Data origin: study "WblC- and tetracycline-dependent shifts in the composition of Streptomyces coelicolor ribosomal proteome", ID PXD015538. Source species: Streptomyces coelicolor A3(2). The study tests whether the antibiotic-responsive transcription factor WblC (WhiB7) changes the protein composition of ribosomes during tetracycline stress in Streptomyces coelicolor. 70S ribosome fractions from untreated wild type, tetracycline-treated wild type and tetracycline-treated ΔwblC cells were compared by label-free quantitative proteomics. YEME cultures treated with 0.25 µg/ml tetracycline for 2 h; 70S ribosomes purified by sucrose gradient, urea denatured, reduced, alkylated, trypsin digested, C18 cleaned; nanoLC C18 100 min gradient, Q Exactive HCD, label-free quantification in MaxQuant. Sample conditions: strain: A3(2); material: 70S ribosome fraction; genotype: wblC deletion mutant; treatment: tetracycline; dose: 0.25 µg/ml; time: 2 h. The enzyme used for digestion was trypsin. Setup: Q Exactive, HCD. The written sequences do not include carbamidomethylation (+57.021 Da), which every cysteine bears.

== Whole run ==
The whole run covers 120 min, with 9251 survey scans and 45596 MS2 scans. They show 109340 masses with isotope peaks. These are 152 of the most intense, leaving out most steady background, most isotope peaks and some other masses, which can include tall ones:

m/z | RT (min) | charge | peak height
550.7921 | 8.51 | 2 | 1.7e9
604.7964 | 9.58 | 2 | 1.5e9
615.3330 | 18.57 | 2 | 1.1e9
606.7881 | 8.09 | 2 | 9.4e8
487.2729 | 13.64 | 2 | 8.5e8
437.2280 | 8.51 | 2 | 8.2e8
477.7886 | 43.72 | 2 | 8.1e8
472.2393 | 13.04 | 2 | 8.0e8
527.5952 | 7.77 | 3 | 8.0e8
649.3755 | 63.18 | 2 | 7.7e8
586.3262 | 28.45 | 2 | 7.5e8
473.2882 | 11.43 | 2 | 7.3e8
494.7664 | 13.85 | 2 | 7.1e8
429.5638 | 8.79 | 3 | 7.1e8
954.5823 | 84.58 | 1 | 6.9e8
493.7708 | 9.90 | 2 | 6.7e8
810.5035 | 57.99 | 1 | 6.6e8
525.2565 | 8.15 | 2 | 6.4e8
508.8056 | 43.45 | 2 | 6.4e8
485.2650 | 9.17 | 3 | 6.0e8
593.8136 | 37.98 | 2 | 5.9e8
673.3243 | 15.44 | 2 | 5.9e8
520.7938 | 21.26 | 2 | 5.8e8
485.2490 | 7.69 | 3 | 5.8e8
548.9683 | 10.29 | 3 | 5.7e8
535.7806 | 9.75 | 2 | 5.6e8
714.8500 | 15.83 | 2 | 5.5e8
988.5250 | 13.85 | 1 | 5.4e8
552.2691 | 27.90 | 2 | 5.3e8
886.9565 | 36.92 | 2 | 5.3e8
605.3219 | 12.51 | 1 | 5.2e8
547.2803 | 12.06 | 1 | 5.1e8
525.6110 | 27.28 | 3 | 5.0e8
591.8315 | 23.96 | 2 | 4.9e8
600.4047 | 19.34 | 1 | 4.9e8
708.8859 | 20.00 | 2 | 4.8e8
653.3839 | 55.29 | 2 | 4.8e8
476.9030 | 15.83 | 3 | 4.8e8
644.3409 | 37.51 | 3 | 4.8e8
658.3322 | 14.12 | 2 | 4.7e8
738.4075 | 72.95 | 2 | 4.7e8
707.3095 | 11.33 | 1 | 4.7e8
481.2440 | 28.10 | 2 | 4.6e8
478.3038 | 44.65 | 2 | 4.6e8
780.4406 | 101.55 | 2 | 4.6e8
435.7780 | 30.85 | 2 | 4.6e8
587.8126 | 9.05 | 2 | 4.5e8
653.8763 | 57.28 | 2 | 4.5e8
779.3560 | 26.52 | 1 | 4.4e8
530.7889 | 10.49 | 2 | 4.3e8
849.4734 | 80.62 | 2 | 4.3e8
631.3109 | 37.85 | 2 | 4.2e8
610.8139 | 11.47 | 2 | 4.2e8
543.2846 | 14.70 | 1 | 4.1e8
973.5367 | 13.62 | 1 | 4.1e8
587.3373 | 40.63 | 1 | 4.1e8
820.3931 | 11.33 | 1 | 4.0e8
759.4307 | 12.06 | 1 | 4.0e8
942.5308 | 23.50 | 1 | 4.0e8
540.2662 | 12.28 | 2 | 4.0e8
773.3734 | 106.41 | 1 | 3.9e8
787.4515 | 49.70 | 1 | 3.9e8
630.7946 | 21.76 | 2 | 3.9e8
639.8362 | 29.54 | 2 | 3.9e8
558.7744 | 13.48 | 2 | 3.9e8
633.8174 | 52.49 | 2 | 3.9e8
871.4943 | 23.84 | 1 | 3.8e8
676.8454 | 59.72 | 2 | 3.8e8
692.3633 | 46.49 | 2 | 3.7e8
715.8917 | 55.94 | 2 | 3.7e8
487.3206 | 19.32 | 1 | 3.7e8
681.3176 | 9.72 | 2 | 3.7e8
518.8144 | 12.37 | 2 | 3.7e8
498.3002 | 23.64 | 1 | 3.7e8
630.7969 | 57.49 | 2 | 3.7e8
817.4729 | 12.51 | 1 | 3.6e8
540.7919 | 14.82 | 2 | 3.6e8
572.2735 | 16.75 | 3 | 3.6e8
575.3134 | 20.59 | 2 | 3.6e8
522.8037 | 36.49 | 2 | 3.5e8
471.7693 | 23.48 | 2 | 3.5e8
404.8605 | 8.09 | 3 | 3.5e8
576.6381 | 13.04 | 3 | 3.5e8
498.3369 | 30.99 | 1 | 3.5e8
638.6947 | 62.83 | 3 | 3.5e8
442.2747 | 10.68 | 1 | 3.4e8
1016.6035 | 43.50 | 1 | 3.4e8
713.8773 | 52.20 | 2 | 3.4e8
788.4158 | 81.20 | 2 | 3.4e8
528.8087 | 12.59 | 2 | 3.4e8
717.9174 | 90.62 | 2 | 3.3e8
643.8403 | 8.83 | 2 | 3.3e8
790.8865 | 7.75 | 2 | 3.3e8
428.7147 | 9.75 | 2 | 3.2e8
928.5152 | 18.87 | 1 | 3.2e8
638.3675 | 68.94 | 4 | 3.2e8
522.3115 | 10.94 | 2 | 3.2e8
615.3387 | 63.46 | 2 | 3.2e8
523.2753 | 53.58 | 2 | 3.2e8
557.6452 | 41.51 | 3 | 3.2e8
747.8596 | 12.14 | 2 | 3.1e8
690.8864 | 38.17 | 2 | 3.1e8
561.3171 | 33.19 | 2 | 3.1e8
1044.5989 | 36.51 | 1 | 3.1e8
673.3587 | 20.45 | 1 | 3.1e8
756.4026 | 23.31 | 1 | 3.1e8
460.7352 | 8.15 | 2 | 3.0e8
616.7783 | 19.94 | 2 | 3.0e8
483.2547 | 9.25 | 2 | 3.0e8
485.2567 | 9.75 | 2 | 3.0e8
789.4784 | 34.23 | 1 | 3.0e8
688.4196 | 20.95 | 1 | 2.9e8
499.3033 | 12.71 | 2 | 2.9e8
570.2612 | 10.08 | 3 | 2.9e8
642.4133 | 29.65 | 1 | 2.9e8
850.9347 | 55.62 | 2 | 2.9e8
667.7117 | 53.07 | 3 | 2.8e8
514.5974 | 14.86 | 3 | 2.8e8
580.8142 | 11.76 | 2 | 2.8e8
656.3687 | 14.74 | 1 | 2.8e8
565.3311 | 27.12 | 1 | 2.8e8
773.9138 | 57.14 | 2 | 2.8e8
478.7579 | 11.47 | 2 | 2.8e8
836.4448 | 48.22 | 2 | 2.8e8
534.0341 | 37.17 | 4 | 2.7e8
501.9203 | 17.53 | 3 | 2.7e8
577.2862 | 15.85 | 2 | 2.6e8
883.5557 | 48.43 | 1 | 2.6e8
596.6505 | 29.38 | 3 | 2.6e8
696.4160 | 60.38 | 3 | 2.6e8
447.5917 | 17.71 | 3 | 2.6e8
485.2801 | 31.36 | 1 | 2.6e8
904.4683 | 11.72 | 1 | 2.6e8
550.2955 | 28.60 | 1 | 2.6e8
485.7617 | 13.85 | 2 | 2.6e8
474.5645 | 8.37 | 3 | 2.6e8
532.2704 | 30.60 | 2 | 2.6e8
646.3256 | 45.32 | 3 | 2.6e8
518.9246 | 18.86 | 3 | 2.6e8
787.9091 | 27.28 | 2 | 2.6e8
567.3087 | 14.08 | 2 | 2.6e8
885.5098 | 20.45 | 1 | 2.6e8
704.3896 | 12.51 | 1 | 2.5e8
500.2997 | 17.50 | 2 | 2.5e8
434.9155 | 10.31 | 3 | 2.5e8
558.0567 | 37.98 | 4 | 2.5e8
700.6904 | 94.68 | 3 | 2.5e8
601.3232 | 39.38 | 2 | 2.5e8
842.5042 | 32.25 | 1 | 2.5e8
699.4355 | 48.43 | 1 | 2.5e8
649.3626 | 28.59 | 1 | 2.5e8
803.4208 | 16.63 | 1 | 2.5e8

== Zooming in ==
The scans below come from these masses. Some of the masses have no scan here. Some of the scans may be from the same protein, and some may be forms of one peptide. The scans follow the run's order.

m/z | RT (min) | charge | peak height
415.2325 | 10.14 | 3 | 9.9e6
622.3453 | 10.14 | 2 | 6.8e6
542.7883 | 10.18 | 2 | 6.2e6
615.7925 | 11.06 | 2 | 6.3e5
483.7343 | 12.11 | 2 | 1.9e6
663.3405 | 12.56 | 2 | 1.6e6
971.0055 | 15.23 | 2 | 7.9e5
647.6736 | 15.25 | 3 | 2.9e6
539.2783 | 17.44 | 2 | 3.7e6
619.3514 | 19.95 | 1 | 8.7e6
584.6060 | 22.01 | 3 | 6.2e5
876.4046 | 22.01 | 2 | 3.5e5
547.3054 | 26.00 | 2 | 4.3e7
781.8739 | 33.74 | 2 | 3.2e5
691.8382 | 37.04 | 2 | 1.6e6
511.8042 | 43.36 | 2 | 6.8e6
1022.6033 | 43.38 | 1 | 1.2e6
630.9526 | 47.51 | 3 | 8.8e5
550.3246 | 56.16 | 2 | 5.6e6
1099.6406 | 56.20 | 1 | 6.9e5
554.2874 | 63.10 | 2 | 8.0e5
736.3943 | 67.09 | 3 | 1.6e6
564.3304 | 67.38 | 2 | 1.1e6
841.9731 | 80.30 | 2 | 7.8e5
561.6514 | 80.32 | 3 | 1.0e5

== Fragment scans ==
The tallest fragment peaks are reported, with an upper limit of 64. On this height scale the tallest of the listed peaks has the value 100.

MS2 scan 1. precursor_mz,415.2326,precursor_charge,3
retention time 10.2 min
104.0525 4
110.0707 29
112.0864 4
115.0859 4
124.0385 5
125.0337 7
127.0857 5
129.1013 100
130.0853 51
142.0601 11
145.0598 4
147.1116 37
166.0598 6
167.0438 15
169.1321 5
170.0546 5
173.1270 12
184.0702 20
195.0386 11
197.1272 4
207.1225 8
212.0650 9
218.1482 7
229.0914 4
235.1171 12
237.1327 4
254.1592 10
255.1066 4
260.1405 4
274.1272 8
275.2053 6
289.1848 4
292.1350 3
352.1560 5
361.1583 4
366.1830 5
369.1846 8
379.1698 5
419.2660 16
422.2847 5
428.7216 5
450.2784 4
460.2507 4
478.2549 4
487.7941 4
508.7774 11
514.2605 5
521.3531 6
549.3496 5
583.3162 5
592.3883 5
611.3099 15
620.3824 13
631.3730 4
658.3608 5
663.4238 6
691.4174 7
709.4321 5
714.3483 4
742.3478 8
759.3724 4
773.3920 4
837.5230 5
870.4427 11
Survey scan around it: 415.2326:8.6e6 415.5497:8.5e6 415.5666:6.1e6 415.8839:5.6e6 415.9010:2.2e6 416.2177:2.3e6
Best match: DGPHPRPVVAAK (0.99)
Protein: Uncharacterized protein (SCO1123, Q9EX03)
Annotated peaks:
104.0525 4 = none
110.0707 29 = imm(H)
112.0864 4 = imm(R-NH3)
115.0859 4 = none
124.0385 5 = none
125.0337 7 = none
127.0857 5 = none
129.1013 100 = y1-H2O+
130.0853 51 = y1-NH3+
142.0601 11 = none
145.0598 4 = a2+
147.1116 37 = y1+
166.0598 6 = none
167.0438 15 = none
169.1321 5 = none
170.0546 5 = none
173.1270 12 = none
184.0702 20 = none
195.0386 11 = none
197.1272 4 = none
207.1225 8 = none
212.0650 9 = none
218.1482 7 = y2+
229.0914 4 = none
235.1171 12 = none
237.1327 4 = none
254.1592 10 = none
255.1066 4 = none
260.1405 4 = none
274.1272 8 = none
275.2053 6 = none
289.1848 4 = y3+
292.1350 3 = none
352.1560 5 = none
361.1583 4 = none
366.1830 5 = none
369.1846 8 = none
379.1698 5 = none
419.2660 16 = y8++
422.2847 5 = none
428.7216 5 = b8++
450.2784 4 = PRPV internal
460.2507 4 = none
478.2549 4 = b9++
487.7941 4 = y9++
508.7774 11 = none
514.2605 5 = none
521.3531 6 = none
549.3496 5 = PRPVV internal
583.3162 5 = none
592.3883 5 = none
611.3099 15 = none
620.3824 13 = PRPVVA internal
631.3730 4 = none
658.3608 5 = none
663.4238 6 = none
691.4174 7 = none
709.4321 5 = none
714.3483 4 = none
742.3478 8 = none
759.3724 4 = none
773.3920 4 = none
837.5230 5 = y8+
870.4427 11 = none

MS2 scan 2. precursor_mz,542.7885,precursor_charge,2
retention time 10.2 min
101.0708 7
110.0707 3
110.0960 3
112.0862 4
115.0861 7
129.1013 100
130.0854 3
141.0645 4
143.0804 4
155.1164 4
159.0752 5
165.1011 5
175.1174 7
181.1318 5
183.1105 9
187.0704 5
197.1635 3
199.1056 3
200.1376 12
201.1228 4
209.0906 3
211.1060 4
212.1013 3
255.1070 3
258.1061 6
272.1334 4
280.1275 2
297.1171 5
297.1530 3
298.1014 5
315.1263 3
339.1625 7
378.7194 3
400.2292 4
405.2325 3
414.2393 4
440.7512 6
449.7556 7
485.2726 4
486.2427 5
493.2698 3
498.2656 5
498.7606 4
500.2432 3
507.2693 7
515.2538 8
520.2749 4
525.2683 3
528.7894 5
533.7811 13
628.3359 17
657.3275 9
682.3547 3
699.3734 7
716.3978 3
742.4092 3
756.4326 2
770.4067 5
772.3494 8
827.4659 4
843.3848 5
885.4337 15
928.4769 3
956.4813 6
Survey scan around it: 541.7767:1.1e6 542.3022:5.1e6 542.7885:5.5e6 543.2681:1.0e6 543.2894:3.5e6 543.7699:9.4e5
Best match: AAATAQTPPTR (0.70)
Protein: MarR family transcriptional regulator (SCO4376, Q9K3W8), if the peptide is right
Annotated peaks:
101.0708 7 = imm(Q)
110.0707 3 = none
110.0960 3 = none
112.0862 4 = imm(R-NH3)
115.0861 7 = a2+
129.1013 100 = none
130.0854 3 = none
141.0645 4 = none
143.0804 4 = b2+
155.1164 4 = none
159.0752 5 = none
165.1011 5 = none
175.1174 7 = y1+
181.1318 5 = none
183.1105 9 = none
187.0704 5 = none
197.1635 3 = none
199.1056 3 = none
200.1376 12 = none
201.1228 4 = none
209.0906 3 = none
211.1060 4 = none
212.1013 3 = none
255.1070 3 = none
258.1061 6 = none
272.1334 4 = none
280.1275 2 = none
297.1171 5 = none
297.1530 3 = b4-H2O+
298.1014 5 = none
315.1263 3 = none
339.1625 7 = none
378.7194 3 = none
400.2292 4 = none
405.2325 3 = none
414.2393 4 = none
440.7512 6 = none
449.7556 7 = none
485.2726 4 = none
486.2427 5 = none
493.2698 3 = none
498.2656 5 = y10-H2O++
498.7606 4 = y10-NH3++
500.2432 3 = none
507.2693 7 = y10++
515.2538 8 = none
520.2749 4 = none
525.2683 3 = none
528.7894 5 = none
533.7811 13 = precursor-H2O++
628.3359 17 = none
657.3275 9 = none
682.3547 3 = none
699.3734 7 = y6+
716.3978 3 = none
742.4092 3 = none
756.4326 2 = none
770.4067 5 = y7+
772.3494 8 = none
827.4659 4 = none
843.3848 5 = none
885.4337 15 = none
928.4769 3 = none
956.4813 6 = none

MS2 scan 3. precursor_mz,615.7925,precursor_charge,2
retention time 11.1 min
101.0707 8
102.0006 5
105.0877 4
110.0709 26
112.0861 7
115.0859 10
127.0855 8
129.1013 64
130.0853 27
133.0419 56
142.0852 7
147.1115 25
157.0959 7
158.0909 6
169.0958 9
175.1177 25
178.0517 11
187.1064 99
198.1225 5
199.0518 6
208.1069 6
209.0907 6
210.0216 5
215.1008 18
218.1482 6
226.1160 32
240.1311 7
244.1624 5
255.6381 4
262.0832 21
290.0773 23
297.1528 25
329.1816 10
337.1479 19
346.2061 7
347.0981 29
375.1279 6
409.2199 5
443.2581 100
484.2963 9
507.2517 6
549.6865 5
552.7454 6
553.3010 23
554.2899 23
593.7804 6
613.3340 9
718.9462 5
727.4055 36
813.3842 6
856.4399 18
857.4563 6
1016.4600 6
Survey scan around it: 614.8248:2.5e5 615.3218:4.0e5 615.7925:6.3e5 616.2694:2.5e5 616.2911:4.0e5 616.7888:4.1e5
Best match: DVCEGVQPQAK (0.99)
Protein: Small secreted protein (SCO3546, Q9X912)
Annotated peaks:
101.0707 8 = imm(Q)
102.0006 5 = none
105.0877 4 = none
110.0709 26 = none
112.0861 7 = none
115.0859 10 = none
127.0855 8 = none
129.1013 64 = y1-H2O+
130.0853 27 = y1-NH3+
133.0419 56 = imm(C(cam))
142.0852 7 = none
147.1115 25 = y1+
157.0959 7 = GV internal
158.0909 6 = none
169.0958 9 = none
175.1177 25 = none
178.0517 11 = none
187.1064 99 = a2+
198.1225 5 = QP-CO internal
199.0518 6 = none
208.1069 6 = none
209.0907 6 = none
210.0216 5 = none
215.1008 18 = b2+
218.1482 6 = y2+
226.1160 32 = QP internal
240.1311 7 = none
244.1624 5 = none
255.6381 4 = none
262.0832 21 = CE-CO internal
290.0773 23 = CE internal
297.1528 25 = PQA internal
329.1816 10 = y3-NH3+
337.1479 19 = none
346.2061 7 = y3+
347.0981 29 = CEG internal
375.1279 6 = b3+
409.2199 5 = none
443.2581 100 = y4+
484.2963 9 = none
507.2517 6 = none
549.6865 5 = none
552.7454 6 = none
553.3010 23 = none
554.2899 23 = y5-NH3+
593.7804 6 = none
613.3340 9 = none
718.9462 5 = none
727.4055 36 = y7+
813.3842 6 = none
856.4399 18 = y8+
857.4563 6 = none
1016.4600 6 = none

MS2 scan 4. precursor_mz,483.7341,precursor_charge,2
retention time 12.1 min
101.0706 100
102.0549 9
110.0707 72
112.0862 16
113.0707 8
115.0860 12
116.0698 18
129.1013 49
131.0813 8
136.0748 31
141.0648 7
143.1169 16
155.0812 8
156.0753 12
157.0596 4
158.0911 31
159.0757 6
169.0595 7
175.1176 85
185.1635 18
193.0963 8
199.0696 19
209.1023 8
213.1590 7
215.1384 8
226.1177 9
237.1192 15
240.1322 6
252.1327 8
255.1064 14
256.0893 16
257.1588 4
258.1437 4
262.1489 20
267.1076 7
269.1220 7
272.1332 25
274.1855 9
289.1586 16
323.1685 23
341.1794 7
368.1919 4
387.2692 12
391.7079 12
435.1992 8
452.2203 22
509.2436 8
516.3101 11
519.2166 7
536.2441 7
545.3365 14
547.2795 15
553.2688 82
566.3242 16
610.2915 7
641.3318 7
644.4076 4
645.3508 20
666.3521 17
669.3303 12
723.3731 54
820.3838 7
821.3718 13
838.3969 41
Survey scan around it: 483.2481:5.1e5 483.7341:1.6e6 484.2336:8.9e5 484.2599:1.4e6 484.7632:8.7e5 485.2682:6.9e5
Best match: QDGTGVSFR (0.65)
Protein: Transcriptional regulator (SCO5065, Q9ADE2), if the peptide is right
Annotated peaks:
101.0706 100 = a1+
102.0549 9 = none
110.0707 72 = none
112.0862 16 = imm(R-NH3)
113.0707 8 = none
115.0860 12 = none
116.0698 18 = none
129.1013 49 = none
131.0813 8 = none
136.0748 31 = none
141.0648 7 = none
143.1169 16 = none
155.0812 8 = none
156.0753 12 = none
157.0596 4 = none
158.0911 31 = y1-NH3+
159.0757 6 = none
169.0595 7 = none
175.1176 85 = y1+
185.1635 18 = none
193.0963 8 = none
199.0696 19 = none
209.1023 8 = none
213.1590 7 = none
215.1384 8 = none
226.1177 9 = none
237.1192 15 = none
240.1322 6 = TGV-H2O internal
252.1327 8 = none
255.1064 14 = none
256.0893 16 = none
257.1588 4 = none
258.1437 4 = TGV internal
262.1489 20 = none
267.1076 7 = none
269.1220 7 = none
272.1332 25 = none
274.1855 9 = none
289.1586 16 = none
323.1685 23 = none
341.1794 7 = none
368.1919 4 = none
387.2692 12 = none
391.7079 12 = none
435.1992 8 = none
452.2203 22 = none
509.2436 8 = none
516.3101 11 = none
519.2166 7 = none
536.2441 7 = none
545.3365 14 = none
547.2795 15 = none
553.2688 82 = none
566.3242 16 = none
610.2915 7 = none
641.3318 7 = none
644.4076 4 = none
645.3508 20 = none
666.3521 17 = y6+
669.3303 12 = none
723.3731 54 = y7+
820.3838 7 = y8-H2O+
821.3718 13 = y8-NH3+
838.3969 41 = y8+

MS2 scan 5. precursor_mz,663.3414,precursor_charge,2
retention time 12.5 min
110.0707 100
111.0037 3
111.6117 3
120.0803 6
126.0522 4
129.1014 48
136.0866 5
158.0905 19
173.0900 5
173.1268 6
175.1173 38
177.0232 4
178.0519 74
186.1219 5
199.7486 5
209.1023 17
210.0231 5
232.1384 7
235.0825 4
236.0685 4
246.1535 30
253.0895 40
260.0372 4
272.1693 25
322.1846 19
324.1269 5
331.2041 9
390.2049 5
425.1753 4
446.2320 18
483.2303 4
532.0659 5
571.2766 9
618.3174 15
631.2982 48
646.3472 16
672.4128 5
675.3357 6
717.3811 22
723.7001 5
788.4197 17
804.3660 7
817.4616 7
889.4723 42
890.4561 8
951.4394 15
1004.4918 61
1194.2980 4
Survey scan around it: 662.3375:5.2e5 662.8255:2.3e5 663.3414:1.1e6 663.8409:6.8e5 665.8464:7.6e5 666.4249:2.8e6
Best match: LAHDTAATVAEAR (0.99)
Protein: Transaldolase 1 (tal1, O88018)
Annotated peaks:
110.0707 100 = imm(H)
111.0037 3 = none
111.6117 3 = none
120.0803 6 = none
126.0522 4 = none
129.1014 48 = none
136.0866 5 = none
158.0905 19 = y1-NH3+
173.0900 5 = TA internal
173.1268 6 = none
175.1173 38 = y1+
177.0232 4 = none
178.0519 74 = none
186.1219 5 = none
199.7486 5 = none
209.1023 17 = AH internal
210.0231 5 = none
232.1384 7 = none
235.0825 4 = none
236.0685 4 = none
246.1535 30 = y2+
253.0895 40 = HD internal
260.0372 4 = none
272.1693 25 = none
322.1846 19 = b3+
324.1269 5 = AHD internal
331.2041 9 = none
390.2049 5 = none
425.1753 4 = AHDT internal
446.2320 18 = y4+
483.2303 4 = none
532.0659 5 = none
571.2766 9 = y11++
618.3174 15 = none
631.2982 48 = none
646.3472 16 = y6+
672.4128 5 = none
675.3357 6 = none
717.3811 22 = y7+
723.7001 5 = none
788.4197 17 = y8+
804.3660 7 = none
817.4616 7 = none
889.4723 42 = y9+
890.4561 8 = none
951.4394 15 = none
1004.4918 61 = y10+
1194.2980 4 = none

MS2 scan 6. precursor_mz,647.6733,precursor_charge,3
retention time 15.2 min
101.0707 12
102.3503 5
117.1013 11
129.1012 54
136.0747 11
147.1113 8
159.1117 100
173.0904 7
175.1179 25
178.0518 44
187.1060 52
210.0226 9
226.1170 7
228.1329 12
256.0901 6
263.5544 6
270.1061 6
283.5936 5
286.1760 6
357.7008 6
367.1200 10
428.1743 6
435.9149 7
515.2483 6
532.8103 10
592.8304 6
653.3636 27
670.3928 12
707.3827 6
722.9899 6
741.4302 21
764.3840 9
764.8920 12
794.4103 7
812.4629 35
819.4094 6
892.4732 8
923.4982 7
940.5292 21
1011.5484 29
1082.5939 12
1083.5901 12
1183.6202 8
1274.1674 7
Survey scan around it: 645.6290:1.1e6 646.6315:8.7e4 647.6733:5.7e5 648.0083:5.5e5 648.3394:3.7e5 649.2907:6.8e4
Best match: SVVQN[+0.9840]GTATAAQAAGRPAAAK (0.90)
Protein: Probable secreted penicillin-binding protein (SCO2897, Q9KZQ6)
Annotated peaks:
101.0707 12 = imm(Q)
102.3503 5 = none
117.1013 11 = none
129.1012 54 = y1-H2O+
136.0747 11 = none
147.1113 8 = y1+
159.1117 100 = a2+
173.0904 7 = TA internal
175.1179 25 = none
178.0518 44 = none
187.1060 52 = b2+
210.0226 9 = none
226.1170 7 = none
228.1329 12 = VQ internal
256.0901 6 = none
263.5544 6 = none
270.1061 6 = none
283.5936 5 = none
286.1760 6 = b3+
357.7008 6 = none
367.1200 10 = none
428.1743 6 = none
435.9149 7 = none
515.2483 6 = none
532.8103 10 = none
592.8304 6 = none
653.3636 27 = y7-NH3+
670.3928 12 = y7+
707.3827 6 = none
722.9899 6 = none
741.4302 21 = y8+
764.3840 9 = y17++
764.8920 12 = y17++ isotope
794.4103 7 = none
812.4629 35 = y9+
819.4094 6 = y18-H2O++
892.4732 8 = none
923.4982 7 = y10-NH3+
940.5292 21 = y10+
1011.5484 29 = y11+
1082.5939 12 = y12+
1083.5901 12 = y12+ isotope
1183.6202 8 = none
1274.1674 7 = none

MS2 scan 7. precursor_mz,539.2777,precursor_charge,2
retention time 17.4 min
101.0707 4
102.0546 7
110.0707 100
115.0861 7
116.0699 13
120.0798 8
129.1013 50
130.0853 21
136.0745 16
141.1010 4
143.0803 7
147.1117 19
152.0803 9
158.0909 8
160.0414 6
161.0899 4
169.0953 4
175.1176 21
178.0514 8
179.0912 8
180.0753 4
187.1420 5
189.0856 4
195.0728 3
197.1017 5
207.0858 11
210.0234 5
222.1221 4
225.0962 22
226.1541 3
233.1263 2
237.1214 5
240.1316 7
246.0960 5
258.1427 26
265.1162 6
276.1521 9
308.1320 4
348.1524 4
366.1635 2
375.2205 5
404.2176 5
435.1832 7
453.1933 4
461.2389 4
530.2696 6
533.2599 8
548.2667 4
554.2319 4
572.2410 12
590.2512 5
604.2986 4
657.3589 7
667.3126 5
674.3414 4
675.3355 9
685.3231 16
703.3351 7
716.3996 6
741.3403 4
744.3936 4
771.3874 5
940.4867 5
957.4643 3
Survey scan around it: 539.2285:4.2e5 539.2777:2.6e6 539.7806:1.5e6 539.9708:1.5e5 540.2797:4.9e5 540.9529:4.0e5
Best match: HSTYTLVEK (0.99)
Protein: Probable secreted penicillin-binding protein (SCO2897, Q9KZQ6)
Annotated peaks:
101.0707 4 = none
102.0546 7 = imm(E)
110.0707 100 = imm(H)
115.0861 7 = none
116.0699 13 = none
120.0798 8 = none
129.1013 50 = y1-H2O+
130.0853 21 = y1-NH3+
136.0745 16 = imm(Y)
141.1010 4 = none
143.0803 7 = none
147.1117 19 = y1+
152.0803 9 = none
158.0909 8 = none
160.0414 6 = none
161.0899 4 = ST-CO internal
169.0953 4 = none
175.1176 21 = none
178.0514 8 = none
179.0912 8 = none
180.0753 4 = none
187.1420 5 = none
189.0856 4 = ST internal
195.0728 3 = none
197.1017 5 = a2+
207.0858 11 = b2-H2O+
210.0234 5 = none
222.1221 4 = none
225.0962 22 = b2+
226.1541 3 = none
233.1263 2 = none
237.1214 5 = TY-CO internal
240.1316 7 = none
246.0960 5 = none
258.1427 26 = y2-H2O+
265.1162 6 = TY internal
276.1521 9 = y2+
308.1320 4 = b3-H2O+
348.1524 4 = TYT-H2O internal
366.1635 2 = TYT internal
375.2205 5 = y3+
404.2176 5 = none
435.1832 7 = none
453.1933 4 = STYT internal
461.2389 4 = none
530.2696 6 = precursor-H2O++
533.2599 8 = none
548.2667 4 = none
554.2319 4 = none
572.2410 12 = b5-H2O+
590.2512 5 = b5+
604.2986 4 = none
657.3589 7 = none
667.3126 5 = none
674.3414 4 = none
675.3355 9 = a6+
685.3231 16 = b6-H2O+
703.3351 7 = b6+
716.3996 6 = none
741.3403 4 = none
744.3936 4 = none
771.3874 5 = none
940.4867 5 = y8+
957.4643 3 = none

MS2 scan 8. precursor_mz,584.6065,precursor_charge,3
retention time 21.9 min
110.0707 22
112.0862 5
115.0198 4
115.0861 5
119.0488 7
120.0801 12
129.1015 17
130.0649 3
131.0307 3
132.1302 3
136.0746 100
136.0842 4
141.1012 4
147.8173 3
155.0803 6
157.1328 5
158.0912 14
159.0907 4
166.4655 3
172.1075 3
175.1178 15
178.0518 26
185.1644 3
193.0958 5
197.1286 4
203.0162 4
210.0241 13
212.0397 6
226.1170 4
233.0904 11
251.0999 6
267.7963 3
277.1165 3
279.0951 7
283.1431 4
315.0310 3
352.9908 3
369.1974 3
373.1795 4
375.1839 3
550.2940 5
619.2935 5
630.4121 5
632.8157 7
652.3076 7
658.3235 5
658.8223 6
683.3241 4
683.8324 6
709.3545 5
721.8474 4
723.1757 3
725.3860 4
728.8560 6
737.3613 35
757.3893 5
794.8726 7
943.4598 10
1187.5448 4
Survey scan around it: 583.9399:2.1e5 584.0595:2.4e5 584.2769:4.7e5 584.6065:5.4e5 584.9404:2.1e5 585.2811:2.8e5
Best match: YDGTSERPVQGWSGGR (0.90)
Protein: Probable secreted penicillin-binding protein (SCO2897, Q9KZQ6)
Annotated peaks:
110.0707 22 = none
112.0862 5 = imm(R-NH3)
115.0198 4 = none
115.0861 5 = none
119.0488 7 = none
120.0801 12 = none
129.1015 17 = none
130.0649 3 = none
131.0307 3 = none
132.1302 3 = none
136.0746 100 = imm(Y)
136.0842 4 = none
141.1012 4 = none
147.8173 3 = none
155.0803 6 = none
157.1328 5 = none
158.0912 14 = y1-NH3+
159.0907 4 = imm(W)
166.4655 3 = none
172.1075 3 = none
175.1178 15 = y1+
178.0518 26 = none
185.1644 3 = none
193.0958 5 = none
197.1286 4 = PV internal
203.0162 4 = none
210.0241 13 = none
212.0397 6 = none
226.1170 4 = none
233.0904 11 = none
251.0999 6 = a2+
267.7963 3 = none
277.1165 3 = none
279.0951 7 = b2+
283.1431 4 = none
315.0310 3 = none
352.9908 3 = none
369.1974 3 = none
373.1795 4 = SER internal
375.1839 3 = none
550.2940 5 = y10++
619.2935 5 = y6+
630.4121 5 = none
632.8157 7 = none
652.3076 7 = none
658.3235 5 = y12++
658.8223 6 = y12++ isotope
683.3241 4 = none
683.8324 6 = none
709.3545 5 = none
721.8474 4 = none
723.1757 3 = none
725.3860 4 = none
728.8560 6 = y14-NH3++
737.3613 35 = y14++
757.3893 5 = none
794.8726 7 = y15++
943.4598 10 = y9+
1187.5448 4 = none

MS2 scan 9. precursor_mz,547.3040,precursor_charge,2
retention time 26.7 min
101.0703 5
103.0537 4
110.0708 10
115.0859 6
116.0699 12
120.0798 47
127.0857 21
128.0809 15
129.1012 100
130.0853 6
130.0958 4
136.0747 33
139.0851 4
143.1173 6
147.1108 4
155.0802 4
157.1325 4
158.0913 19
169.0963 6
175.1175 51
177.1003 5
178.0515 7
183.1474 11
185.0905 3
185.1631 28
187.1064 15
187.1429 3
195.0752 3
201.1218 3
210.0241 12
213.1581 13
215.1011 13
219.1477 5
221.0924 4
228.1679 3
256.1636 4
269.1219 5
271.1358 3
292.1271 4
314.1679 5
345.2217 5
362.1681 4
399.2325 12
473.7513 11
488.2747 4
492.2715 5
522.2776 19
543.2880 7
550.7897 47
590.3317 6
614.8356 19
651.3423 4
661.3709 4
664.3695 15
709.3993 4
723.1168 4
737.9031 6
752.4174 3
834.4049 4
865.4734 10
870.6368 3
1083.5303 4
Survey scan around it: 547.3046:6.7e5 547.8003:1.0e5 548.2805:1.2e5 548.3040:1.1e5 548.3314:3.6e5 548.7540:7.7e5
Best match: no reliable match

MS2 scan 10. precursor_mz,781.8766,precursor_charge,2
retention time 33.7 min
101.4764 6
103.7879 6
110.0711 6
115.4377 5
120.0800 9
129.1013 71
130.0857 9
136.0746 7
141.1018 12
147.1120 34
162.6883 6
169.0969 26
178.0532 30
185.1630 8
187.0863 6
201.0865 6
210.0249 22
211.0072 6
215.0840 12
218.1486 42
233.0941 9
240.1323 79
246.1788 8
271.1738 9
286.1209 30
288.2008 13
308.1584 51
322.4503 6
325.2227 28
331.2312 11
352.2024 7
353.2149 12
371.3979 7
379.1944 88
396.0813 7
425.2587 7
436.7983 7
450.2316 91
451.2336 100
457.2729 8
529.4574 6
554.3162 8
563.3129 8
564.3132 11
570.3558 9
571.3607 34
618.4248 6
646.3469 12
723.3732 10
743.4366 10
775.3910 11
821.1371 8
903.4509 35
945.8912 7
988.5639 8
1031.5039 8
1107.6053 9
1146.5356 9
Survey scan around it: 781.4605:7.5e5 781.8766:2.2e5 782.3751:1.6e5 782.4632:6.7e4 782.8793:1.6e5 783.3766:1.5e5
Best match: MTALDQGAEGTAEIR (0.99)
Protein: Putative lipoprotein SCO4651 (SCO4651, P41109)
Annotated peaks:
101.4764 6 = none
103.7879 6 = none
110.0711 6 = none
115.4377 5 = none
120.0800 9 = none
129.1013 71 = none
130.0857 9 = none
136.0746 7 = none
141.1018 12 = none
147.1120 34 = none
162.6883 6 = none
169.0969 26 = none
178.0532 30 = none
185.1630 8 = none
187.0863 6 = none
201.0865 6 = none
210.0249 22 = none
211.0072 6 = none
215.0840 12 = b2-H2O+
218.1486 42 = none
233.0941 9 = b2+
240.1323 79 = none
246.1788 8 = none
271.1738 9 = y2-NH3+
286.1209 30 = b3-H2O+
288.2008 13 = y2+
308.1584 51 = none
322.4503 6 = none
325.2227 28 = none
331.2312 11 = none
352.2024 7 = none
353.2149 12 = none
371.3979 7 = none
379.1944 88 = y7-H2O++
396.0813 7 = none
425.2587 7 = none
436.7983 7 = none
450.2316 91 = none
451.2336 100 = none
457.2729 8 = none
529.4574 6 = none
554.3162 8 = none
563.3129 8 = none
564.3132 11 = none
570.3558 9 = none
571.3607 34 = none
618.4248 6 = none
646.3469 12 = y6+
723.3732 10 = none
743.4366 10 = none
775.3910 11 = y7+
821.1371 8 = none
903.4509 35 = y9+
945.8912 7 = none
988.5639 8 = none
1031.5039 8 = y10+
1107.6053 9 = none
1146.5356 9 = y11+

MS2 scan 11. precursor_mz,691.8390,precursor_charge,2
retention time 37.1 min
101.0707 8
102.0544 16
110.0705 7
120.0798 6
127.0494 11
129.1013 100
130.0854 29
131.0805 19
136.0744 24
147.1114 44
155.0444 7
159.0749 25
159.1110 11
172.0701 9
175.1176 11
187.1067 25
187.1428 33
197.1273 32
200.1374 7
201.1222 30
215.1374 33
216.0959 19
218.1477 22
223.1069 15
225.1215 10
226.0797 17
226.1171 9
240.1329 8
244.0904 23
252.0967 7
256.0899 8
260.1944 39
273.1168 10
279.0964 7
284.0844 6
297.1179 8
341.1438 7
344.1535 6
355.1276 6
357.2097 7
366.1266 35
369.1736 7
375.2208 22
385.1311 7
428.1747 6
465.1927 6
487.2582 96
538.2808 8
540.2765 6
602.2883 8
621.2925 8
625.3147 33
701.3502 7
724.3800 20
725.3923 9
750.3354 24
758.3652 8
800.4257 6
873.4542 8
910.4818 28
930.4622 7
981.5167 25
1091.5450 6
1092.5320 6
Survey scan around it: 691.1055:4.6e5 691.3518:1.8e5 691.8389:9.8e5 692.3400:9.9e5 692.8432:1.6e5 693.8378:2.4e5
Best match: TGNEASVVSYDLK (0.99)
Protein: Secreted protein (SCO3301, Q9X893)
Annotated peaks:
101.0707 8 = none
102.0544 16 = imm(E)
110.0705 7 = none
120.0798 6 = none
127.0494 11 = none
129.1013 100 = y1-H2O+
130.0854 29 = y1-NH3+
131.0805 19 = a2+
136.0744 24 = imm(Y)
147.1114 44 = y1+
155.0444 7 = none
159.0749 25 = b2+
159.1110 11 = none
172.0701 9 = none
175.1176 11 = none
187.1067 25 = none
187.1428 33 = none
197.1273 32 = none
200.1374 7 = none
201.1222 30 = none
215.1374 33 = none
216.0959 19 = none
218.1477 22 = none
223.1069 15 = none
225.1215 10 = none
226.0797 17 = none
226.1171 9 = none
240.1329 8 = none
244.0904 23 = none
252.0967 7 = none
256.0899 8 = b3-NH3+
260.1944 39 = y2+
273.1168 10 = b3+
279.0964 7 = none
284.0844 6 = none
297.1179 8 = none
341.1438 7 = none
344.1535 6 = none
355.1276 6 = none
357.2097 7 = y3-H2O+
366.1266 35 = SYD internal
369.1736 7 = none
375.2208 22 = y3+
385.1311 7 = b4-NH3+
428.1747 6 = none
465.1927 6 = VSYD internal
487.2582 96 = none
538.2808 8 = y4+
540.2765 6 = none
602.2883 8 = none
621.2925 8 = none
625.3147 33 = y5+
701.3502 7 = none
724.3800 20 = y6+
725.3923 9 = none
750.3354 24 = none
758.3652 8 = b8+
800.4257 6 = none
873.4542 8 = none
910.4818 28 = y8+
930.4622 7 = none
981.5167 25 = y9+
1091.5450 6 = none
1092.5320 6 = none

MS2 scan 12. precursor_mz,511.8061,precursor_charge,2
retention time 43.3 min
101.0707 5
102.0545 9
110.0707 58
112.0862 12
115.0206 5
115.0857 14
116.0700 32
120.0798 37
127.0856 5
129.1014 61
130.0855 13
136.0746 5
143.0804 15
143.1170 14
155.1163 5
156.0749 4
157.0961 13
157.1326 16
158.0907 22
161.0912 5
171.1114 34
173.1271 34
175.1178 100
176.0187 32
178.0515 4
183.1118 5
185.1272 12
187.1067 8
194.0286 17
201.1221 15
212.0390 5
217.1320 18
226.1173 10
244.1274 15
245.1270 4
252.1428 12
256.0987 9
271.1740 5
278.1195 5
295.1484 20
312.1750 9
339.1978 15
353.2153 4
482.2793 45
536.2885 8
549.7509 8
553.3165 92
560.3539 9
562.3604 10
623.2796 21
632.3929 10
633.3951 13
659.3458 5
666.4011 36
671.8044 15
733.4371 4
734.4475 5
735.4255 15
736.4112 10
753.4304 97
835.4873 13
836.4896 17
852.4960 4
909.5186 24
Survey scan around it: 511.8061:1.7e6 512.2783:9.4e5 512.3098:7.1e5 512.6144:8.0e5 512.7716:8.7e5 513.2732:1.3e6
Best match: LGVSIAGLHR (0.99)
Protein: Uncharacterized protein (SCO1123, Q9EX03)
Annotated peaks:
101.0707 5 = none
102.0545 9 = none
110.0707 58 = imm(H)
112.0862 12 = imm(R-NH3)
115.0206 5 = none
115.0857 14 = none
116.0700 32 = none
120.0798 37 = none
127.0856 5 = none
129.1014 61 = GV-CO internal
130.0855 13 = none
136.0746 5 = none
143.0804 15 = none
143.1170 14 = a2+
155.1163 5 = none
156.0749 4 = none
157.0961 13 = GV internal
157.1326 16 = IA-CO internal
158.0907 22 = y1-NH3+
161.0912 5 = none
171.1114 34 = b2+
173.1271 34 = SI-CO internal
175.1178 100 = y1+
176.0187 32 = none
178.0515 4 = none
183.1118 5 = SI-H2O internal
185.1272 12 = IA internal
187.1067 8 = VS internal
194.0286 17 = none
201.1221 15 = SI internal
212.0390 5 = none
217.1320 18 = none
226.1173 10 = GVS-H2O internal
244.1274 15 = GVS internal
245.1270 4 = none
252.1428 12 = none
256.0987 9 = none
271.1740 5 = none
278.1195 5 = none
295.1484 20 = y2-NH3+
312.1750 9 = y2+
339.1978 15 = b4-H2O+
353.2153 4 = none
482.2793 45 = y4+
536.2885 8 = y5-NH3+
549.7509 8 = none
553.3165 92 = y5+
560.3539 9 = none
562.3604 10 = none
623.2796 21 = none
632.3929 10 = none
633.3951 13 = none
659.3458 5 = none
666.4011 36 = y6+
671.8044 15 = none
733.4371 4 = none
734.4475 5 = none
735.4255 15 = y7-H2O+
736.4112 10 = y7-NH3+
753.4304 97 = y7+
835.4873 13 = none
836.4896 17 = none
852.4960 4 = y8+
909.5186 24 = y9+

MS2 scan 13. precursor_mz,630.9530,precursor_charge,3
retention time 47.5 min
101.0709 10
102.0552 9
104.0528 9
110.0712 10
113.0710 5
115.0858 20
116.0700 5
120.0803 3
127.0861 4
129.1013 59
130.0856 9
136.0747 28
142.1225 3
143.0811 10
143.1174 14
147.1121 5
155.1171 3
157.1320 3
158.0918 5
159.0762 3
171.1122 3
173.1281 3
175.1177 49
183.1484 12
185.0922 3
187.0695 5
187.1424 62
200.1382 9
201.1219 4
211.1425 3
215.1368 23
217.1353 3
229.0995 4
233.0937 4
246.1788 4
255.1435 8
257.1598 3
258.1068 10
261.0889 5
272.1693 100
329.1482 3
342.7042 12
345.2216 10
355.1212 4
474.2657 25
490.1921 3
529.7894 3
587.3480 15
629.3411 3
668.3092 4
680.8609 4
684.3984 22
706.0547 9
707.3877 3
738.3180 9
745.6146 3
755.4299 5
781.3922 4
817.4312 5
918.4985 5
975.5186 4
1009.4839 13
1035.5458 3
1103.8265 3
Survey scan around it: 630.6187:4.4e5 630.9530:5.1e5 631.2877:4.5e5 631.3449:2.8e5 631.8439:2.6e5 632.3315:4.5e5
Best match: TLMEGEGYPMIGSHDPR isolated at M+1 (0.65)
Protein: proline dehydrogenase (SCO5519, Q9Z560), if the peptide is right
Annotated peaks:
101.0709 10 = none
102.0552 9 = imm(E)
104.0528 9 = imm(M)
110.0712 10 = imm(H)
113.0710 5 = none
115.0858 20 = none
116.0700 5 = none
120.0803 3 = none
127.0861 4 = none
129.1013 59 = none
130.0856 9 = none
136.0747 28 = imm(Y)
142.1225 3 = none
143.0811 10 = none
143.1174 14 = IG-CO internal
147.1121 5 = none
155.1171 3 = none
157.1320 3 = none
158.0918 5 = y1-NH3+
159.0762 3 = EG-CO internal
171.1122 3 = IG internal
173.1281 3 = none
175.1177 49 = y1+
183.1484 12 = none
185.0922 3 = none
187.0695 5 = EG internal
187.1424 62 = a2+
200.1382 9 = none
201.1219 4 = none
211.1425 3 = none
215.1368 23 = b2+
217.1353 3 = none
229.0995 4 = PM internal
233.0937 4 = ME-CO internal
246.1788 4 = none
255.1435 8 = y2-NH3+
257.1598 3 = none
258.1068 10 = none
261.0889 5 = ME internal
272.1693 100 = y2+
329.1482 3 = none
342.7042 12 = none
345.2216 10 = none
355.1212 4 = none
474.2657 25 = none
490.1921 3 = none
529.7894 3 = none
587.3480 15 = none
629.3411 3 = none
668.3092 4 = y6+
680.8609 4 = none
684.3984 22 = none
706.0547 9 = none
707.3877 3 = none
738.3180 9 = none
745.6146 3 = none
755.4299 5 = none
781.3922 4 = y7+
817.4312 5 = none
918.4985 5 = none
975.5186 4 = none
1009.4839 13 = y9+
1035.5458 3 = none
1103.8265 3 = none

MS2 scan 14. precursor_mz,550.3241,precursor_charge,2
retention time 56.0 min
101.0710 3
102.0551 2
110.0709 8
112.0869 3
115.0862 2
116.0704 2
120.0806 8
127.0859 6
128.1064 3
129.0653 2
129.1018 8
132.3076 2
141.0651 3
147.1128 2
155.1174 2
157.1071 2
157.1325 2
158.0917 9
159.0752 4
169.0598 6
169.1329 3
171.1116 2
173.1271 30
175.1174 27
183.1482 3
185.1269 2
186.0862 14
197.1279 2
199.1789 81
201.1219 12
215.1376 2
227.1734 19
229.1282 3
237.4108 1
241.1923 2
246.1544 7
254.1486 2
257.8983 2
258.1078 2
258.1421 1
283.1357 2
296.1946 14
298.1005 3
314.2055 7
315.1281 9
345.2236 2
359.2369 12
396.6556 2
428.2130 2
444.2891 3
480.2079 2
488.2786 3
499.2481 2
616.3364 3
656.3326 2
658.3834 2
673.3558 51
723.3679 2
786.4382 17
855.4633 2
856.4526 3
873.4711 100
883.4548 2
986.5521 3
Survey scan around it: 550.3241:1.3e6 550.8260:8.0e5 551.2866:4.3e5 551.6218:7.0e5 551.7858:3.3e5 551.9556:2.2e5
Best match: LISIGQELAR (0.99)
Protein: proline dehydrogenase (SCO5519, Q9Z560)
Annotated peaks:
101.0710 3 = imm(Q)
102.0551 2 = imm(E)
110.0709 8 = none
112.0869 3 = imm(R-NH3)
115.0862 2 = none
116.0704 2 = none
120.0806 8 = none
127.0859 6 = none
128.1064 3 = none
129.0653 2 = none
129.1018 8 = none
132.3076 2 = none
141.0651 3 = none
147.1128 2 = none
155.1174 2 = none
157.1071 2 = y1-H2O+
157.1325 2 = LA-CO internal
158.0917 9 = y1-NH3+
159.0752 4 = none
169.0598 6 = none
169.1329 3 = none
171.1116 2 = IG internal
173.1271 30 = IS-CO internal
175.1174 27 = y1+
183.1482 3 = none
185.1269 2 = LA internal
186.0862 14 = GQ internal
197.1279 2 = none
199.1789 81 = a2+
201.1219 12 = IS internal
215.1376 2 = none
227.1734 19 = b2+
229.1282 3 = y2-NH3+
237.4108 1 = none
241.1923 2 = none
246.1544 7 = y2+
254.1486 2 = none
257.8983 2 = none
258.1078 2 = QE internal
258.1421 1 = SIG internal
283.1357 2 = none
296.1946 14 = b3-H2O+
298.1005 3 = none
314.2055 7 = b3+
315.1281 9 = GQE internal
345.2236 2 = none
359.2369 12 = y3+
396.6556 2 = none
428.2130 2 = IGQE internal
444.2891 3 = none
480.2079 2 = none
488.2786 3 = y4+
499.2481 2 = none
616.3364 3 = y5+
656.3326 2 = y6-NH3+
658.3834 2 = none
673.3558 51 = y6+
723.3679 2 = none
786.4382 17 = y7+
855.4633 2 = y8-H2O+
856.4526 3 = y8-NH3+
873.4711 100 = y8+
883.4548 2 = none
986.5521 3 = y9+

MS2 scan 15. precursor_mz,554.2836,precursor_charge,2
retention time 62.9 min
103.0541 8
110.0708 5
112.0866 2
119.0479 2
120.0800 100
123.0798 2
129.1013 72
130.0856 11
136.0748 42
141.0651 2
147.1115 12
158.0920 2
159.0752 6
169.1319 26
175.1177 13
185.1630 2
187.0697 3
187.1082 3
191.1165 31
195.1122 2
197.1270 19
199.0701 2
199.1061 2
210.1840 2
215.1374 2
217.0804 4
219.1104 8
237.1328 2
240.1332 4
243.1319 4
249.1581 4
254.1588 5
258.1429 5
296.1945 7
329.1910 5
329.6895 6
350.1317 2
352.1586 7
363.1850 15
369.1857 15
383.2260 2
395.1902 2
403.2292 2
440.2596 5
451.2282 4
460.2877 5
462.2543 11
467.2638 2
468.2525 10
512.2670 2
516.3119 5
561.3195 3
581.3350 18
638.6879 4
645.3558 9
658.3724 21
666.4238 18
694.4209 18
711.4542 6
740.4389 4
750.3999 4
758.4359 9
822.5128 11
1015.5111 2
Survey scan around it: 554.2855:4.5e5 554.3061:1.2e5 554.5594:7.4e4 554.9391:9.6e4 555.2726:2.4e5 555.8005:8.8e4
Best match: DAYLELIDR (0.99)
Protein: proline dehydrogenase (SCO5519, Q9Z560)
Annotated peaks:
103.0541 8 = none
110.0708 5 = none
112.0866 2 = imm(R-NH3)
119.0479 2 = none
120.0800 100 = none
123.0798 2 = none
129.1013 72 = none
130.0856 11 = none
136.0748 42 = imm(Y)
141.0651 2 = none
147.1115 12 = none
158.0920 2 = y1-NH3+
159.0752 6 = a2+
169.1319 26 = none
175.1177 13 = y1+
185.1630 2 = none
187.0697 3 = b2+
187.1082 3 = none
191.1165 31 = none
195.1122 2 = none
197.1270 19 = none
199.0701 2 = none
199.1061 2 = none
210.1840 2 = none
215.1374 2 = none
217.0804 4 = none
219.1104 8 = none
237.1328 2 = none
240.1332 4 = none
243.1319 4 = none
249.1581 4 = none
254.1588 5 = none
258.1429 5 = none
296.1945 7 = none
329.1910 5 = none
329.6895 6 = none
350.1317 2 = b3+
352.1586 7 = none
363.1850 15 = none
369.1857 15 = none
383.2260 2 = none
395.1902 2 = none
403.2292 2 = y3+
440.2596 5 = none
451.2282 4 = none
460.2877 5 = none
462.2543 11 = none
467.2638 2 = none
468.2525 10 = none
512.2670 2 = none
516.3119 5 = y4+
561.3195 3 = none
581.3350 18 = none
638.6879 4 = none
645.3558 9 = y5+
658.3724 21 = none
666.4238 18 = none
694.4209 18 = none
711.4542 6 = none
740.4389 4 = none
750.3999 4 = none
758.4359 9 = y6+
822.5128 11 = none
1015.5111 2 = none

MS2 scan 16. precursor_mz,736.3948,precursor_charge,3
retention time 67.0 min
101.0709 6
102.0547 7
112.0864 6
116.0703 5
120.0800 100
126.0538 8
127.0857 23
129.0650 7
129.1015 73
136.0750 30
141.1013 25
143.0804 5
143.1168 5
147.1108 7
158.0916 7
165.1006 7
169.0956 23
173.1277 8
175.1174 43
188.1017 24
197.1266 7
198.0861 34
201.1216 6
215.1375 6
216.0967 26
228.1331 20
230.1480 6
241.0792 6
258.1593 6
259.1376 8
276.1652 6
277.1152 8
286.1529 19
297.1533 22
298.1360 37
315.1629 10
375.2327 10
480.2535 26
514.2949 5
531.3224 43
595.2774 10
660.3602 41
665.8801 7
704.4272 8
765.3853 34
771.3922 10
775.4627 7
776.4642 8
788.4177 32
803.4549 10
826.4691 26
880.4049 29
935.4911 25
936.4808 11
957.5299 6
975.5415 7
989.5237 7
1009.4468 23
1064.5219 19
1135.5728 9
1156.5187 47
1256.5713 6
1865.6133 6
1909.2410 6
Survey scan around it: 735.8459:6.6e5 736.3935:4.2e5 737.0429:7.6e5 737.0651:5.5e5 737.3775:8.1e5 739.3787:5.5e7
Best match: KLGVYLEATPAEFQEGVVTR (0.99)
Protein: Uncharacterized protein (SCO1123, Q9EX03)
Annotated peaks:
101.0709 6 = imm(Q)
102.0547 7 = imm(E)
112.0864 6 = imm(R-NH3)
116.0703 5 = none
120.0800 100 = imm(F)
126.0538 8 = none
127.0857 23 = none
129.0650 7 = none
129.1015 73 = none
136.0750 30 = imm(Y)
141.1013 25 = b3-H2O++
143.0804 5 = none
143.1168 5 = none
147.1108 7 = none
158.0916 7 = y1-NH3+
165.1006 7 = none
169.0956 23 = none
173.1277 8 = none
175.1174 43 = y1+
188.1017 24 = none
197.1266 7 = none
198.0861 34 = none
201.1216 6 = none
215.1375 6 = none
216.0967 26 = none
228.1331 20 = none
230.1480 6 = none
241.0792 6 = none
258.1593 6 = y2-H2O+
259.1376 8 = y2-NH3+
276.1652 6 = y2+
277.1152 8 = none
286.1529 19 = none
297.1533 22 = none
298.1360 37 = PAE internal
315.1629 10 = none
375.2327 10 = y3+
480.2535 26 = none
514.2949 5 = y5-NH3+
531.3224 43 = y5+
595.2774 10 = none
660.3602 41 = y6+
665.8801 7 = none
704.4272 8 = none
765.3853 34 = b14-H2O++
771.3922 10 = y7-NH3+
775.4627 7 = a7+
776.4642 8 = none
788.4177 32 = y7+
803.4549 10 = b7+
826.4691 26 = none
880.4049 29 = none
935.4911 25 = y8+
936.4808 11 = none
957.5299 6 = b9-H2O+
975.5415 7 = b9+
989.5237 7 = none
1009.4468 23 = none
1064.5219 19 = y9+
1135.5728 9 = y10+
1156.5187 47 = none
1256.5713 6 = none
1865.6133 6 = none
1909.2410 6 = none

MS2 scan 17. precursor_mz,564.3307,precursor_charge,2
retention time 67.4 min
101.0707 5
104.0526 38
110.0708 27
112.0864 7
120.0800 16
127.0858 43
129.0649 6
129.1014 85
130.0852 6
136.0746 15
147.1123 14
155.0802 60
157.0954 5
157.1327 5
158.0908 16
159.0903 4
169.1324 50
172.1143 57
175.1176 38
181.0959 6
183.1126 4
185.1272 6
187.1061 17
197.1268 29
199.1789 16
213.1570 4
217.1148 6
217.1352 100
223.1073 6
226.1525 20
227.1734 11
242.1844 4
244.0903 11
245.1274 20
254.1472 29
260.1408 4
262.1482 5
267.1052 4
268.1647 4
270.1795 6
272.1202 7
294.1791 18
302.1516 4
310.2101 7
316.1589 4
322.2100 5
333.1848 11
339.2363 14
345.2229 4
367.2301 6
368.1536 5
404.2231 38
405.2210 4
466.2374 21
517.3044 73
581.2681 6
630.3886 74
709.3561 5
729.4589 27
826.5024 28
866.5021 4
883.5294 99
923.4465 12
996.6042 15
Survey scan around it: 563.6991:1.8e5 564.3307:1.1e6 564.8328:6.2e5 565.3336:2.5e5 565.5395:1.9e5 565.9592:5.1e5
Best match: MLGPVILAASR (0.99)
Protein: proline dehydrogenase (SCO5519, Q9Z560)
Annotated peaks:
101.0707 5 = none
104.0526 38 = imm(M)
110.0708 27 = none
112.0864 7 = imm(R-NH3)
120.0800 16 = none
127.0858 43 = GP-CO internal
129.0649 6 = none
129.1014 85 = none
130.0852 6 = none
136.0746 15 = none
147.1123 14 = none
155.0802 60 = GP internal
157.0954 5 = none
157.1327 5 = LA-CO internal
158.0908 16 = y1-NH3+
159.0903 4 = none
169.1324 50 = PV-CO internal
172.1143 57 = none
175.1176 38 = y1+
181.0959 6 = none
183.1126 4 = none
185.1272 6 = LA internal
187.1061 17 = none
197.1268 29 = PV internal
199.1789 16 = IL-CO internal
213.1570 4 = VI internal
217.1148 6 = none
217.1352 100 = a2+
223.1073 6 = none
226.1525 20 = none
227.1734 11 = IL internal
242.1844 4 = none
244.0903 11 = none
245.1274 20 = b2+
254.1472 29 = GPV internal
260.1408 4 = none
262.1482 5 = y2+
267.1052 4 = none
268.1647 4 = LGP internal
270.1795 6 = none
272.1202 7 = none
294.1791 18 = none
302.1516 4 = b3+
310.2101 7 = PVI internal
316.1589 4 = y3-NH3+
322.2100 5 = none
333.1848 11 = y3+
339.2363 14 = none
345.2229 4 = none
367.2301 6 = LGPV internal
368.1536 5 = none
404.2231 38 = y4+
405.2210 4 = none
466.2374 21 = none
517.3044 73 = y5+
581.2681 6 = none
630.3886 74 = y6+
709.3561 5 = none
729.4589 27 = y7+
826.5024 28 = y8+
866.5021 4 = b9+
883.5294 99 = y9+
923.4465 12 = none
996.6042 15 = y10+

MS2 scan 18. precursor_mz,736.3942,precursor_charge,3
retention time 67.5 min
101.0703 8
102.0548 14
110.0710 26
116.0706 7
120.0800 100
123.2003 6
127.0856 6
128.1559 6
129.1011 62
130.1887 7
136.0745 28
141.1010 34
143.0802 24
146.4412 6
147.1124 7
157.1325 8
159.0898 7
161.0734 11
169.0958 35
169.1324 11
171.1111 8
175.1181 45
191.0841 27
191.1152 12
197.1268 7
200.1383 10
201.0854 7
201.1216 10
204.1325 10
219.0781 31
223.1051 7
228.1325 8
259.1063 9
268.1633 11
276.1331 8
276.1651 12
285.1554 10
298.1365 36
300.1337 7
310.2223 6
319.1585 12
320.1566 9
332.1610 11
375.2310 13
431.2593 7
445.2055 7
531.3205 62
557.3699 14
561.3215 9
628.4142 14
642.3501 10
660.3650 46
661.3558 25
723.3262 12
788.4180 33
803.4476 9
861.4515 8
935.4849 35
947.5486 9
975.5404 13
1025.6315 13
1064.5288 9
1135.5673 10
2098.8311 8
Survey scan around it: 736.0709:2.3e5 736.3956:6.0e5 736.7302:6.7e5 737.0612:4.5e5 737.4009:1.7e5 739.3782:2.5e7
The same precursor as scan 16. The peaks in common include that scan's y2+, y3+, y5+, y6+, y7+, y8+, y9+ and y10+.
Best match: KLGVYLEATPAEFQEGVVTR (0.99)
Protein: Uncharacterized protein (SCO1123, Q9EX03)
Annotated peaks:
101.0703 8 = imm(Q)
102.0548 14 = imm(E)
110.0710 26 = none
116.0706 7 = none
120.0800 100 = imm(F)
123.2003 6 = none
127.0856 6 = none
128.1559 6 = none
129.1011 62 = none
130.1887 7 = none
136.0745 28 = imm(Y)
141.1010 34 = b3-H2O++
143.0802 24 = none
146.4412 6 = none
147.1124 7 = none
157.1325 8 = none
159.0898 7 = none
161.0734 11 = none
169.0958 35 = PA internal
169.1324 11 = none
171.1111 8 = LG internal
175.1181 45 = y1+
191.0841 27 = none
191.1152 12 = none
197.1268 7 = none
200.1383 10 = none
201.0854 7 = EA internal
201.1216 10 = VT internal
204.1325 10 = none
219.0781 31 = none
223.1051 7 = none
228.1325 8 = none
259.1063 9 = none
268.1633 11 = none
276.1331 8 = FQ internal
276.1651 12 = y2+
285.1554 10 = none
298.1365 36 = PAE internal
300.1337 7 = none
310.2223 6 = none
319.1585 12 = none
320.1566 9 = GVY internal
332.1610 11 = none
375.2310 13 = y3+
431.2593 7 = none
445.2055 7 = PAEF internal
531.3205 62 = y5+
557.3699 14 = none
561.3215 9 = none
628.4142 14 = none
642.3501 10 = y6-H2O+
660.3650 46 = y6+
661.3558 25 = none
723.3262 12 = none
788.4180 33 = y7+
803.4476 9 = b7+
861.4515 8 = none
935.4849 35 = y8+
947.5486 9 = a9+
975.5404 13 = b9+
1025.6315 13 = none
1064.5288 9 = y9+
1135.5673 10 = y10+
2098.8311 8 = none

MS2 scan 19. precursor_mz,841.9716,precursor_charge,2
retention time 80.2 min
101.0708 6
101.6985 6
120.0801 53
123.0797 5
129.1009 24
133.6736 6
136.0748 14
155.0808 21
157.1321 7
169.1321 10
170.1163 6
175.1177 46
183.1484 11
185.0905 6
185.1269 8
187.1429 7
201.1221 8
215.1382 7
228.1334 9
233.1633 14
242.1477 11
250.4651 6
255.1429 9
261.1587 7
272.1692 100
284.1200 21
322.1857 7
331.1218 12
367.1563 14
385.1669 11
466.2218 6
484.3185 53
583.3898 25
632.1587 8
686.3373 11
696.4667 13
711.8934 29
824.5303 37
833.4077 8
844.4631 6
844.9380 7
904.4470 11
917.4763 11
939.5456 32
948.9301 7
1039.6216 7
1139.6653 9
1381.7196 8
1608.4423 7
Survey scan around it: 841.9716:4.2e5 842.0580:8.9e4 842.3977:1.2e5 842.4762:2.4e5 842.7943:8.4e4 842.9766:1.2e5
Best match: FIPGETVDQIVPIVR (0.99)
Protein: proline dehydrogenase (SCO5519, Q9Z560)
Annotated peaks:
101.0708 6 = imm(Q)
101.6985 6 = none
120.0801 53 = imm(F)
123.0797 5 = none
129.1009 24 = none
133.6736 6 = none
136.0748 14 = none
155.0808 21 = PG internal
157.1321 7 = none
169.1321 10 = none
170.1163 6 = none
175.1177 46 = y1+
183.1484 11 = none
185.0905 6 = none
185.1269 8 = none
187.1429 7 = none
201.1221 8 = TV internal
215.1382 7 = none
228.1334 9 = none
233.1633 14 = a2+
242.1477 11 = QI internal
250.4651 6 = none
255.1429 9 = none
261.1587 7 = b2+
272.1692 100 = none
284.1200 21 = PGE internal
322.1857 7 = none
331.1218 12 = none
367.1563 14 = none
385.1669 11 = PGET internal
466.2218 6 = none
484.3185 53 = y4+
583.3898 25 = y5+
632.1587 8 = none
686.3373 11 = none
696.4667 13 = y6+
711.8934 29 = y13++
824.5303 37 = y7+
833.4077 8 = none
844.4631 6 = none
844.9380 7 = none
904.4470 11 = none
917.4763 11 = none
939.5456 32 = y8+
948.9301 7 = none
1039.6216 7 = none
1139.6653 9 = y10+
1381.7196 8 = none
1608.4423 7 = none

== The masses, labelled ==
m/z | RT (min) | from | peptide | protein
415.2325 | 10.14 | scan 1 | DGPHPRPVVAAK | Uncharacterized protein (Q9EX03)
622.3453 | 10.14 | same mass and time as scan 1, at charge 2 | DGPHPRPVVAAK | Uncharacterized protein (Q9EX03)
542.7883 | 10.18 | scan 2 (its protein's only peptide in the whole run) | AAATAQTPPTR (uncertain) | MarR family transcriptional regulator (Q9K3W8), if the peptide is right (rests on one peptide)
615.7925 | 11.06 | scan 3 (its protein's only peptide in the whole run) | DVCEGVQPQAK | Small secreted protein (Q9X912) (rests on one peptide)
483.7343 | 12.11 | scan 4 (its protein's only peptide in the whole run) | QDGTGVSFR (uncertain) | Transcriptional regulator (Q9ADE2), if the peptide is right (rests on one peptide)
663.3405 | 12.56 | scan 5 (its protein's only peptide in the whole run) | LAHDTAATVAEAR | tal1 (rests on one peptide)
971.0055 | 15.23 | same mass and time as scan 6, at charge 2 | SVVQN[+0.9840]GTATAAQAAGRPAAAK | Probable secreted penicillin-binding protein (Q9KZQ6)
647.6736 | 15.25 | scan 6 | SVVQN[+0.9840]GTATAAQAAGRPAAAK | Probable secreted penicillin-binding protein (Q9KZQ6)
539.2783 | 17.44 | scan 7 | HSTYTLVEK | Probable secreted penicillin-binding protein (Q9KZQ6)
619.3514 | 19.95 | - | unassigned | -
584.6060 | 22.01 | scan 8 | YDGTSERPVQGWSGGR | Probable secreted penicillin-binding protein (Q9KZQ6)
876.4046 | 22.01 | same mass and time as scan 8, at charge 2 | YDGTSERPVQGWSGGR | Probable secreted penicillin-binding protein (Q9KZQ6)
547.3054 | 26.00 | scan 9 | unassigned | -
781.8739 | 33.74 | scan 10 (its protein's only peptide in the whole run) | MTALDQGAEGTAEIR | SCO4651 (rests on one peptide)
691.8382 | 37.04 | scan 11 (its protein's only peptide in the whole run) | TGNEASVVSYDLK | Secreted protein (Q9X893) (rests on one peptide)
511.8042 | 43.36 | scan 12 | LGVSIAGLHR | Uncharacterized protein (Q9EX03)
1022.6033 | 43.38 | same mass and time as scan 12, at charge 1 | LGVSIAGLHR | Uncharacterized protein (Q9EX03)
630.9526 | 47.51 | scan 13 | TLMEGEGYPMIGSHDPR isolated at M+1 (uncertain) | proline dehydrogenase (Q9Z560), if the peptide is right
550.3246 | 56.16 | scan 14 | LISIGQELAR | proline dehydrogenase (Q9Z560)
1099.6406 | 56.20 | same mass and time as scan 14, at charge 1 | LISIGQELAR | proline dehydrogenase (Q9Z560)
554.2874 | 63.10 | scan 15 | DAYLELIDR | proline dehydrogenase (Q9Z560)
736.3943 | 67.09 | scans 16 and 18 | KLGVYLEATPAEFQEGVVTR | Uncharacterized protein (Q9EX03)
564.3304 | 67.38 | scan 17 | MLGPVILAASR | proline dehydrogenase (Q9Z560)
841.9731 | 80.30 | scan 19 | FIPGETVDQIVPIVR | proline dehydrogenase (Q9Z560)
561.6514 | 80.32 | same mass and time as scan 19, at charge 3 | FIPGETVDQIVPIVR | proline dehydrogenase (Q9Z560)

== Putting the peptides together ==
- Scans 1, 12, 16 and 18: 3 peptides of Uncharacterized protein (SCO1123, Q9EX03). These scans cover residues 18-37 and 57-78 of its 132 residues.
- Scans 6, 7 and 8: 3 peptides of Probable secreted penicillin-binding protein (SCO2897, Q9KZQ6). These scans cover residues 385-400, 487-495 and 529-549 of its 756 residues.
- Scans 14, 15, 17 and 19: 4 peptides of proline dehydrogenase (SCO5519, Q9Z560). These scans cover residues 1-11, 32-46, 75-83 and 231-240 of its 308 residues. Scan 13 may belong here too.